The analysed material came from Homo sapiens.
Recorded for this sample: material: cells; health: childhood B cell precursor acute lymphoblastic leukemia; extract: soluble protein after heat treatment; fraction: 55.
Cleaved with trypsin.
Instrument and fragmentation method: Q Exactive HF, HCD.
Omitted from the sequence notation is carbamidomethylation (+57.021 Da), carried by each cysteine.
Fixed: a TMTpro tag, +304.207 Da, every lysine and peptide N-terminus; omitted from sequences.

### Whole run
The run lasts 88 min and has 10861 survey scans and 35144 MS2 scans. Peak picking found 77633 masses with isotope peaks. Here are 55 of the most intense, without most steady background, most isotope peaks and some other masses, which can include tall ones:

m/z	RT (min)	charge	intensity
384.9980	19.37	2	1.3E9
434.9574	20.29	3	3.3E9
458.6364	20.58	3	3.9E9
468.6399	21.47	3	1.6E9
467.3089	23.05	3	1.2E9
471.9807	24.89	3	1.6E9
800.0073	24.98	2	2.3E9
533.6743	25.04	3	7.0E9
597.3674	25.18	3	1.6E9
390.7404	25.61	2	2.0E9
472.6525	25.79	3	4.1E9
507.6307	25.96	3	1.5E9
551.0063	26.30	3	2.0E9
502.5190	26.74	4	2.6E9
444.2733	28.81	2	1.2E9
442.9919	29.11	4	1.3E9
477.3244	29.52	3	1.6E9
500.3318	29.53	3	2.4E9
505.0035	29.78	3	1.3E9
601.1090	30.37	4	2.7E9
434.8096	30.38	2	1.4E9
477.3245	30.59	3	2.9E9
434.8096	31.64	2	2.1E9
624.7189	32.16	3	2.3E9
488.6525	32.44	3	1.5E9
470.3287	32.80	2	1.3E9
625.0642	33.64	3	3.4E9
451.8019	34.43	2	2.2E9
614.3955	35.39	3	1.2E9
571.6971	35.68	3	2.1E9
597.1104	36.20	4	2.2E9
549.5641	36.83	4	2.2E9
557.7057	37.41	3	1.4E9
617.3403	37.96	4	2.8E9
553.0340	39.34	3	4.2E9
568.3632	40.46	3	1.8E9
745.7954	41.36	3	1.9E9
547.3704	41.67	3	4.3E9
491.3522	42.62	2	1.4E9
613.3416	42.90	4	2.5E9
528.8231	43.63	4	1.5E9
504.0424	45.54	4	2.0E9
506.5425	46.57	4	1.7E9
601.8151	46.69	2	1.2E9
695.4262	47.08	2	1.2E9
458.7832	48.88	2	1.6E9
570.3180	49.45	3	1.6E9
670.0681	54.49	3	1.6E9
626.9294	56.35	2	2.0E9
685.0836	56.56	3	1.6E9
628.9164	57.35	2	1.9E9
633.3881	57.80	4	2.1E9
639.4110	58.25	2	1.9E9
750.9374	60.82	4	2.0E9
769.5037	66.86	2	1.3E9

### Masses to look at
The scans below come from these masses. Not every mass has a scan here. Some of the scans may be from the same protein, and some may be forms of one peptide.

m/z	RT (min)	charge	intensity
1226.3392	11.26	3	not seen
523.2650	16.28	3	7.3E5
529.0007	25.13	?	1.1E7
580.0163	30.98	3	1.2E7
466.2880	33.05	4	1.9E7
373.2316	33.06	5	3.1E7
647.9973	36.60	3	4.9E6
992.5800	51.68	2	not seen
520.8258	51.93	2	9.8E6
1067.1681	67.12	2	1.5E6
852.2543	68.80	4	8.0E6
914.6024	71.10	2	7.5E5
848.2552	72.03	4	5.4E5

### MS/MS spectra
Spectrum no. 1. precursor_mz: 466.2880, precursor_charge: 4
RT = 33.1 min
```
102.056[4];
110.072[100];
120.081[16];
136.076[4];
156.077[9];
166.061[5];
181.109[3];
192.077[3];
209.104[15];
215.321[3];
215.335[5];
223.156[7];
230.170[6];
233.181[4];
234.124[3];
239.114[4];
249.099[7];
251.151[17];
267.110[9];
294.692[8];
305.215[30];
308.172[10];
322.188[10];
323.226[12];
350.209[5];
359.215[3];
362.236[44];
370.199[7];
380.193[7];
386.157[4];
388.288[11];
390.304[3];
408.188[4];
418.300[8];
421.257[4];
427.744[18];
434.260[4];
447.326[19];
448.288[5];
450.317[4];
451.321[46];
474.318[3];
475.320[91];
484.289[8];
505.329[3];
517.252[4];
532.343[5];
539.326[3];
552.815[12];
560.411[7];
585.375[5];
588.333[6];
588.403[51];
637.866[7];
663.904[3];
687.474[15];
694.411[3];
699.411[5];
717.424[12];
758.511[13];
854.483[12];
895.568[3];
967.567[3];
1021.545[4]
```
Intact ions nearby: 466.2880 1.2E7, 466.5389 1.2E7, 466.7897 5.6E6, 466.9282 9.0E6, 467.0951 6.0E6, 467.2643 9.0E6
Possible identities:
1) GLLVAHLHEHK (high)
Source protein: Phosphoinositide 3-kinase regulatory subunit 4 (PIK3R4, Q99570)
Labelled peaks:
110.07,imm(H)
475.32,b2
588.40,b3
451.32,y1
362.24,b1
305.22,tag ion
447.33,a2
427.74,y4^2+
251.15,internal-HL
209.10,internal-AH
687.47,b4
758.51,b5
854.48,y4
552.82,y6^2+
717.42,y3
322.19,internal-AHL
308.17,internal-VAH
267.11,internal-HE
294.69,y2^2+
484.29,y5^2+
249.10,internal-HE-18
380.19,internal-LHE
637.87,y8^2+
223.16,internal-HL-28
560.41,a3
588.33,y7^2+
350.21,y3-18^2+
448.29,b6^2+
699.41,y3-18
421.26,internal-LVAH
102.06,imm(E)
239.11,internal-HE-28
517.25,internal-HLHE
694.41,y9^2+
359.22,y3^2+
181.11,internal-AH-28
967.57,y5
895.57,b6

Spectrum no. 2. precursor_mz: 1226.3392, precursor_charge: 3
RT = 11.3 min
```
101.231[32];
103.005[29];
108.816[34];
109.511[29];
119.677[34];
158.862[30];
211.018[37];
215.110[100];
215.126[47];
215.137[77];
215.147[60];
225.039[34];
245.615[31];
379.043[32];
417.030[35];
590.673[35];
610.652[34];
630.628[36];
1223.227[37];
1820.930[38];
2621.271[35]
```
Possible identities: unassigned

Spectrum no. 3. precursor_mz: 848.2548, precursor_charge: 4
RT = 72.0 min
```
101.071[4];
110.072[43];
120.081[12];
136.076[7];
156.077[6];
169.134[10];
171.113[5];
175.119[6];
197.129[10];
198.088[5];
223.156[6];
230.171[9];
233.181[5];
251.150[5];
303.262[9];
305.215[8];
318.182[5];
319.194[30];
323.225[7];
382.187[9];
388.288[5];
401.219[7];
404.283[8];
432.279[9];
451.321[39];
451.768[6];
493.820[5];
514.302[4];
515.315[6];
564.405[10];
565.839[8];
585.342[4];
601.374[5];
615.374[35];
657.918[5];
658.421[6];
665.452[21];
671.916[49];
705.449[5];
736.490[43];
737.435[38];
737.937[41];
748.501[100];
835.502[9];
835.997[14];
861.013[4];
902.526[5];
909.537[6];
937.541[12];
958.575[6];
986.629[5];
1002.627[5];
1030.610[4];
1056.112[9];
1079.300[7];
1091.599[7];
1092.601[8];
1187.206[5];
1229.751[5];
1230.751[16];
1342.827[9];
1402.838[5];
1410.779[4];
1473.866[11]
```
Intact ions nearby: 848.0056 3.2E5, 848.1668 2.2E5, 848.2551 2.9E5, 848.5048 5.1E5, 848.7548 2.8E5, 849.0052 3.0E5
Possible identities:
1) KYETVIMPVFGIATPFHIATIK with an M+1 precursor (high)
Source protein: FACT complex subunit SPT16 (SUPT16H, Q9Y5B9)
Labelled peaks:
671.92,b6^2+
110.07,imm(H)
736.49,y4
737.94,b7^2+ iso1
451.32,y1
737.44,b7^2+
615.37,b5^2+
665.45,y3
1230.75,y8
836.00,b9^2+ iso1
120.08,imm(F)
937.54,b11^2+
1473.87,b7
197.13,internal-PV
169.13,internal-PV-28
564.41,y2
382.19,internal-PFH
1342.83,b6
835.50,b9^2+
305.22,tag ion
565.84,b4^2+
401.22,internal-PVFG
136.08,imm(Y)
958.58,y15^2+
515.32,b3^2+
223.16,internal-HI-28
318.18,internal-FGI
986.63,y6
1229.75,b5
251.15,internal-HI
493.82,y6^2+
1402.84,y10
171.11,internal-GI
585.34,internal-PVFGIA
514.30,internal-PVFGI

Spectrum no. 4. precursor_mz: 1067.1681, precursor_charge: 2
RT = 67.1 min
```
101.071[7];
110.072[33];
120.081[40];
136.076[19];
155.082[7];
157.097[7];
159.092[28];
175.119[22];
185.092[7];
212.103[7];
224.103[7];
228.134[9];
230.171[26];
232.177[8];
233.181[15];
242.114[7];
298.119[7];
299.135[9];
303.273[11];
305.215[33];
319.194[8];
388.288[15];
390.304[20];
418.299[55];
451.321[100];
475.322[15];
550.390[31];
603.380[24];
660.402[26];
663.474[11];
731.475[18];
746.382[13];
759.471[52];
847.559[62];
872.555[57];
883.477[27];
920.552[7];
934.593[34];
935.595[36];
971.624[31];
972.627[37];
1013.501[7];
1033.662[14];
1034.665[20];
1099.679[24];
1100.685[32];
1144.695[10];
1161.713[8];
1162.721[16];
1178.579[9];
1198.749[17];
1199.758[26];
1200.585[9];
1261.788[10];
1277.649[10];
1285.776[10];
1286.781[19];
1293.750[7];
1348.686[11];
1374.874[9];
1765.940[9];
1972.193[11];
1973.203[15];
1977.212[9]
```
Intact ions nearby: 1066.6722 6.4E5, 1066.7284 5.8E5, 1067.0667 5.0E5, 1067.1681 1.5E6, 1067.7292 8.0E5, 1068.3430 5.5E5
Possible identities:
1) LGQGVLVQVSPSLVK with an M+1 precursor (fairly high)
Source protein: Exosome complex component RRP4 (EXOSC2, Q13868)
Labelled peaks:
451.32,y1
847.56,y5
872.56,b6
418.30,b1
759.47,b5
972.63,b7 iso1
935.60,y6 iso1
934.59,y6
305.22,tag ion
1100.69,b8 iso1
971.62,b7
550.39,y2
660.40,b4
1199.76,b9 iso1
1099.68,b8
603.38,b3
390.30,a1
1034.67,y7 iso1
1286.78,b10 iso1
731.48,a5
1198.75,b9
1162.72,y8 iso1
475.32,b2
1033.66,y7
663.47,y3
1285.78,b10
1144.70,y8-17
228.13,internal-VQ
1161.71,y8
185.09,internal-SP
157.10,internal-GV
101.07,imm(Q)

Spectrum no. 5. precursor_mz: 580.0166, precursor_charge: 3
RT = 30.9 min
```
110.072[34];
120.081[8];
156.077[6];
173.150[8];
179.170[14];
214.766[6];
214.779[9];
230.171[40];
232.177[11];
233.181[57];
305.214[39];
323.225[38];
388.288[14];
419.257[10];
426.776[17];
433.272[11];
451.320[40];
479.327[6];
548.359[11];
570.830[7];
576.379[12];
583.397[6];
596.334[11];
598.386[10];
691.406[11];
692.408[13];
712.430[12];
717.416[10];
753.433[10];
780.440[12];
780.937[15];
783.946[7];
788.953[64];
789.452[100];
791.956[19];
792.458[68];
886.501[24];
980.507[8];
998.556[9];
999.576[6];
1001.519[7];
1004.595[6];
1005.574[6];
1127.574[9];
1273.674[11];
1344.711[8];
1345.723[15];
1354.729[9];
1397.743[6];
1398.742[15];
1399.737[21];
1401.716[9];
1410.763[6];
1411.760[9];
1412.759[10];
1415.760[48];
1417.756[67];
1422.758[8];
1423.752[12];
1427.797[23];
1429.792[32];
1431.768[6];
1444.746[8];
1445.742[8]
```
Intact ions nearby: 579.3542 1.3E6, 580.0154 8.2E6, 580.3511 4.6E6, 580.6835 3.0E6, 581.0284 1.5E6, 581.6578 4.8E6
Possible identities:
1) KN[+0.9840]SSNFK (medium)
Source protein: Histone deacetylase 1 (HDAC1, Q13547), if the peptide is right
Labelled peaks:
451.32,y1
305.21,tag ion
886.50,y5
426.78,b2^2+
712.43,y3
598.39,y2
120.08,imm(F)
570.83,b5^2+
1001.52,y6

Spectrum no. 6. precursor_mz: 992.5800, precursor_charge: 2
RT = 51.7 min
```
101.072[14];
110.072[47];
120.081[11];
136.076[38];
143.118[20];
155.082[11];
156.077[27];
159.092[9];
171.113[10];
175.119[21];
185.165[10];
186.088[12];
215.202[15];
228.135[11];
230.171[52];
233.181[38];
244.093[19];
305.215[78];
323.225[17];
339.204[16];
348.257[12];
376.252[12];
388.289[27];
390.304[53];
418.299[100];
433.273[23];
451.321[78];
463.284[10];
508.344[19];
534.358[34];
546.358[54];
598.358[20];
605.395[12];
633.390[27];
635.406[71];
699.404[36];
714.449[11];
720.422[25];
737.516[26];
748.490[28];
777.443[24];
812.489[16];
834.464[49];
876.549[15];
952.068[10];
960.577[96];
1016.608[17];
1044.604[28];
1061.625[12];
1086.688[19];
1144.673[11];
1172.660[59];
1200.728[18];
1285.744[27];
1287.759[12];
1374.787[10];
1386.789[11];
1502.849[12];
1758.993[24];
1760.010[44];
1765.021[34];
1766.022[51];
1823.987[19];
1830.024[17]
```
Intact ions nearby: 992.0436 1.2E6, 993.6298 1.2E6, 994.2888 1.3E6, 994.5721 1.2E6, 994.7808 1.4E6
Possible identities:
1) IQSSGGPLQITM[+15.9949]K (high)
Source protein: Phosphopantothenate--cysteine ligase (PPCS, Q9HAB8)
Labelled peaks:
418.30,b1
960.58,prec-64^2+
451.32,y1
305.22,tag ion
635.41,y3-64
1172.66,b9
546.36,b2
390.30,a1
834.46,b6
699.40,y3
534.36,y2-64
1044.60,b8
748.49,y4-64
1285.74,b10
633.39,b3
720.42,b4
777.44,b5
598.36,y2
1086.69,y7-64
1200.73,y9-64
1016.61,a8
812.49,y4
339.20,internal-PLQ
876.55,y5-64
101.07,imm(Q)
1502.85,y12-64
1287.76,y10-64
605.40,a3
1386.79,b11
1144.67,a9
1374.79,y11-64

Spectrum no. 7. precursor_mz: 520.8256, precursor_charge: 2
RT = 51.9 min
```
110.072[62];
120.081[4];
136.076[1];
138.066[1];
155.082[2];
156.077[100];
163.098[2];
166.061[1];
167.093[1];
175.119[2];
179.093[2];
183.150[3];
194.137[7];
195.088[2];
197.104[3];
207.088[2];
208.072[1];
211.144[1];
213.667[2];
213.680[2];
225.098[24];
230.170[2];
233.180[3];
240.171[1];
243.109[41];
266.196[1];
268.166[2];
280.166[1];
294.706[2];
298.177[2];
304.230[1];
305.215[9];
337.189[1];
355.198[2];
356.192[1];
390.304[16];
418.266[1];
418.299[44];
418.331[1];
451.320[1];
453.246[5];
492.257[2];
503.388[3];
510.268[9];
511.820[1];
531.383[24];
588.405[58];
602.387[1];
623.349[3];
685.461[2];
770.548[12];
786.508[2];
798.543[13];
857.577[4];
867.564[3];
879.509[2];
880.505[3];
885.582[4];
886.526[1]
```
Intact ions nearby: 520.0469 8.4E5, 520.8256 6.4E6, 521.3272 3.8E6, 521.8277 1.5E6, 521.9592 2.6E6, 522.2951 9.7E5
Possible identities:
1) LIGPLSH (fairly high)
2) ILGPLSH (very low)
Source protein: Ribonucleases P/MRP protein subunit POP1 (POP1, Q99575) (or a close relative)
Labelled peaks under the best match:
156.08,y1
110.07,imm(H)
588.41,b3
418.30,b1
243.11,y2
225.10,y2-18
531.38,b2
390.30,a1
798.54,b5
770.55,a5
305.22,tag ion
510.27,y5
453.25,y4
857.58,a6
885.58,b6
623.35,y6
867.56,b6-18
503.39,a2
183.15,internal-PL-28
492.26,y5-18
298.18,internal-PLS
155.08,internal-GP
685.46,b4
268.17,internal-IGP
355.20,internal-GPLS
211.14,internal-PL
280.17,internal-PLS-18
138.07,y1-18
356.19,y3
511.82,prec-18^2+

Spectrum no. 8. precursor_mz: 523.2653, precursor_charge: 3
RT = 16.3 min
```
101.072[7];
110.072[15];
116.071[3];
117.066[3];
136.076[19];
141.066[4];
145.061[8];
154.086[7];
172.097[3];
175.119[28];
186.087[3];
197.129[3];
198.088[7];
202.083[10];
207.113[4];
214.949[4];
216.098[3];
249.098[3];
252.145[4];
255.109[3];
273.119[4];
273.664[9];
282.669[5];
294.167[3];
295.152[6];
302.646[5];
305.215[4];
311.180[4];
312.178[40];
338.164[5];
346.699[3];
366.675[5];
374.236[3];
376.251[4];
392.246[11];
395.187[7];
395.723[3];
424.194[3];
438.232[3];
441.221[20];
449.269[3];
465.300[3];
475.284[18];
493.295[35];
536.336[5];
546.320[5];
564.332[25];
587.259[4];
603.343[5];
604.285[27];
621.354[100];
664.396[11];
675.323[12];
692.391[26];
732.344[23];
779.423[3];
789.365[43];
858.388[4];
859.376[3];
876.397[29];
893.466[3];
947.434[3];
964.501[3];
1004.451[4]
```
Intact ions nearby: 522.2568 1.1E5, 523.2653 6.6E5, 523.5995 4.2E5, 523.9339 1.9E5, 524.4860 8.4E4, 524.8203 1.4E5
Possible identities:
1) STAGASGGAYEHR (high)
Source protein: Heterogeneous nuclear ribonucleoprotein H (HNRNPH1, P31943)
Labelled peaks:
621.35,b4
789.37,y7
312.18,y2
493.30,b2
876.40,y8
175.12,y1
604.29,y4
692.39,b5
564.33,b3
732.34,y6
441.22,y3
136.08,imm(Y)
475.28,b2-18
110.07,imm(H)
675.32,y5
392.25,b1
664.40,a5
202.08,internal-SGG
145.06,internal-SG
198.09,internal-GAS-18
395.19,y7^2+
295.15,y2-17
338.16,y5^2+
366.68,y6^2+
536.34,a3
302.65,y4^2+
546.32,b3-18
603.34,b4-18
1004.45,y10
305.22,tag ion
273.12,internal-GASG
858.39,y8-18
587.26,y4-17
947.43,y9
779.42,b6
216.10,internal-GAS
117.07,internal-SG-28
893.47,b8
186.09,internal-GGA
859.38,y8-17
964.50,b9
294.17,y2-18
465.30,a2
424.19,y3-17

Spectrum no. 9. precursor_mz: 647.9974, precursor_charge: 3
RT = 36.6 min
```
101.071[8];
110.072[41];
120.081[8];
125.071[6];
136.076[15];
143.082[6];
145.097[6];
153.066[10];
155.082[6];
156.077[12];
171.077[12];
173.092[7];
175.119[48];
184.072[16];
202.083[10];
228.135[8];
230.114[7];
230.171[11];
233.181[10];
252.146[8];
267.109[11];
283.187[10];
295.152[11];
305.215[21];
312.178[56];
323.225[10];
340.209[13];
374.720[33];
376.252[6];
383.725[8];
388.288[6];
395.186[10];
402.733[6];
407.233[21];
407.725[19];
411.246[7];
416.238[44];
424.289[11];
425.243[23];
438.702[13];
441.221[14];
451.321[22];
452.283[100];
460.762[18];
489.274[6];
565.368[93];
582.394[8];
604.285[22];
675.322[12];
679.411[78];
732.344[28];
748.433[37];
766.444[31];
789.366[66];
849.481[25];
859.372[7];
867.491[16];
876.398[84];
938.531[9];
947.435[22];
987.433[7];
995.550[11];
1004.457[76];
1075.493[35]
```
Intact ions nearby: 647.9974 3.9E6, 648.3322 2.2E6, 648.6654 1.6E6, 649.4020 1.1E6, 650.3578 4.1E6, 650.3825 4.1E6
Against scan 8, this peptide measures about 374.20 Da heavier. The peaks in common include that scan's y4, y5, y6, y7, y7^2+, y8, y9 and y10. Shifted by that mass: that scan's b1 to 766.44 (b4 here), b2 to 867.49 (b5 here), b3 to 938.53 (b6 here), b4 to 995.55 (b7 here).
Possible identities:
1) FLNSTAGASGGAYEHR (high)
Source protein: Heterogeneous nuclear ribonucleoprotein H (HNRNPH1, P31943)
Labelled peaks:
452.28,b1
565.37,b2
876.40,y8
679.41,b3
1004.46,y10
789.37,y7
312.18,y2
175.12,y1
110.07,imm(H)
748.43,b4-18
1075.49,y11
766.44,b4
732.34,y6
849.48,b5-18
604.29,y4
947.44,y9
305.22,tag ion
184.07,internal-NS-18
867.49,b5
136.08,imm(Y)
441.22,y3
438.70,y8^2+
675.32,y5
995.55,b7
295.15,y2-17
424.29,a1
267.11,internal-EH
202.08,internal-NS
395.19,y7^2+
938.53,b6
120.08,imm(F)
228.14,internal-LN
230.11,internal-TAG
987.43,y10-17
859.37,y8-17
173.09,internal-TA
155.08,internal-TA-18
145.10,internal-TA-28

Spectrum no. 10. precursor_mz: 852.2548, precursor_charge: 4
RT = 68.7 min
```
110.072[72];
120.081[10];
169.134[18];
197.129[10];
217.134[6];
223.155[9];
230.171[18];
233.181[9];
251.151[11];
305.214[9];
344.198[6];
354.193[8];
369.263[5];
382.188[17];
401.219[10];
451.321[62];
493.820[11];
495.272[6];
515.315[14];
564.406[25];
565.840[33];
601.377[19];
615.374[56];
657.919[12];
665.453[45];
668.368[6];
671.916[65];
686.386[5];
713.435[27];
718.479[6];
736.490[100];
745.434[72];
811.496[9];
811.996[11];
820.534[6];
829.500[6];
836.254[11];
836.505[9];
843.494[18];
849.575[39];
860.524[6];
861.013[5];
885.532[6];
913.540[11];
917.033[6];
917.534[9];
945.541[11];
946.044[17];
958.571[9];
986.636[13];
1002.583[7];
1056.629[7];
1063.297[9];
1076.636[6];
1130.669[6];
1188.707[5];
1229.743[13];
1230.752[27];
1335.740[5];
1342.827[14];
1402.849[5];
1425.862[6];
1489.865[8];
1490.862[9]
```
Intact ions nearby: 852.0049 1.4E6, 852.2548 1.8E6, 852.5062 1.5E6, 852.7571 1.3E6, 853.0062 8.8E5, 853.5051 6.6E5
Possible identities:
1) KYETVIM[+15.9949]PVFGIATPFHIATIK with an M+1 precursor (high)
Source protein: FACT complex subunit SPT16 (SUPT16H, Q9Y5B9)
Labelled peaks:
736.49,y4
110.07,imm(H)
745.43,b7^2+
671.92,b6^2+
451.32,y1
615.37,b5^2+
665.45,y3
849.58,y5
565.84,b4^2+
1230.75,y8
564.41,y2
843.49,b9^2+
169.13,internal-PV-28
946.04,b11^2+ iso1
382.19,internal-PFH
1342.83,b6
515.32,b3^2+
986.64,y6
1229.74,b5
493.82,y6^2+
251.15,internal-HI
945.54,b11^2+
197.13,internal-PV
401.22,internal-PVFG
120.08,imm(F)
223.16,internal-HI-28
305.21,tag ion
917.53,b10^2+ iso1
1490.86,b7 iso1
958.57,y15^2+
1489.87,b7
917.03,b10^2+
1130.67,b4
718.48,y4-18
1425.86,b7-64
495.27,internal-PFHI
344.20,internal-PVF
369.26,b1^2+
1402.85,y10

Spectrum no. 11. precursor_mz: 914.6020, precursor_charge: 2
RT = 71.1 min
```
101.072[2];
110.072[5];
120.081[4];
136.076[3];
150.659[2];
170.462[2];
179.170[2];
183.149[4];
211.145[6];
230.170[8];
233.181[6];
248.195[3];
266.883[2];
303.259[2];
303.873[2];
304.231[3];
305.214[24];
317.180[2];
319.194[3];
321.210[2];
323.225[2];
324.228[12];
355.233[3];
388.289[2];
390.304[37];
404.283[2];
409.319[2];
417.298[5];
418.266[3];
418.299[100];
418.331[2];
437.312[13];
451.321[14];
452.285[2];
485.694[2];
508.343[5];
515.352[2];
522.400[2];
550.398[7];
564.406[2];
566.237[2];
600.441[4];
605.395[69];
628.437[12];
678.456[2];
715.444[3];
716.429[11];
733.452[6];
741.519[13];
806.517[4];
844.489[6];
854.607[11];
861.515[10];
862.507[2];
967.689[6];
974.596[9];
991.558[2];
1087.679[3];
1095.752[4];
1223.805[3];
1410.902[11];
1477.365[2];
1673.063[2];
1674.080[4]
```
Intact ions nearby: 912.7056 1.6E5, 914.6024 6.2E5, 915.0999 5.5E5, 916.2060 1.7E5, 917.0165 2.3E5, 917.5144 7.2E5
Possible identities:
1) IPILLIQQPGK (high)
Source protein: Ribonucleases P/MRP protein subunit POP1 (POP1, Q99575)
Labelled peaks:
418.30,b1
605.40,y3
390.30,a1
305.21,tag ion
451.32,y1
741.52,b4
437.31,internal-PILL
324.23,internal-PIL
628.44,b3
854.61,b5
1410.90,y10
716.43,y4-17
861.52,y5
974.60,y6
550.40,internal-PILLI
733.45,y4
844.49,y5-17
211.15,internal-PI
967.69,b6
508.34,y2
600.44,a3
1095.75,b7
183.15,internal-PI-28
1087.68,y7
1223.81,b8
715.44,y4-18
355.23,internal-LIQ
515.35,b2
101.07,imm(Q)
678.46,internal-PILLIQ

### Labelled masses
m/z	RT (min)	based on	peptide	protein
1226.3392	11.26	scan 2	unknown	-
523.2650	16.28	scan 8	STAGASGGAYEHR	HNRNPH1
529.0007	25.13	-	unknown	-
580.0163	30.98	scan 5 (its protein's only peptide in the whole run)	KN[+0.9840]SSNFK (uncertain)	HDAC1, if the peptide is right (rests on one peptide)
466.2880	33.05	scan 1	GLLVAHLHEHK	PIK3R4
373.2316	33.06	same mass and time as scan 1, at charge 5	GLLVAHLHEHK	PIK3R4
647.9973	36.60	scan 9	FLNSTAGASGGAYEHR	HNRNPH1
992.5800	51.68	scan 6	IQSSGGPLQITM[+15.9949]K	PPCS
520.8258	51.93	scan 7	LIGPLSH	POP1 (or a close relative)
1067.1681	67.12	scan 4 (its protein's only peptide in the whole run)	LGQGVLVQVSPSLVK with an M+1 precursor	EXOSC2 (rests on one peptide)
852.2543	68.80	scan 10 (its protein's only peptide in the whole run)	KYETVIM[+15.9949]PVFGIATPFHIATIK with an M+1 precursor	SUPT16H (rests on one peptide)
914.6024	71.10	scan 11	IPILLIQQPGK	POP1
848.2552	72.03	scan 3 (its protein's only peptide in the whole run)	KYETVIMPVFGIATPFHIATIK with an M+1 precursor	SUPT16H (rests on one peptide)

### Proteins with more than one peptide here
- Scans 7 and 11: 2 peptides of Ribonucleases P/MRP protein subunit POP1 (POP1, Q99575). These scans cover residues 434-440 and 595-605 of its 1024 residues. 1 of the peptides could also come from a close relative.
- Scans 8 and 9: 2 peptides of Heterogeneous nuclear ribonucleoprotein H (HNRNPH1, P31943). These scans cover residues 360-375 of its 449 residues.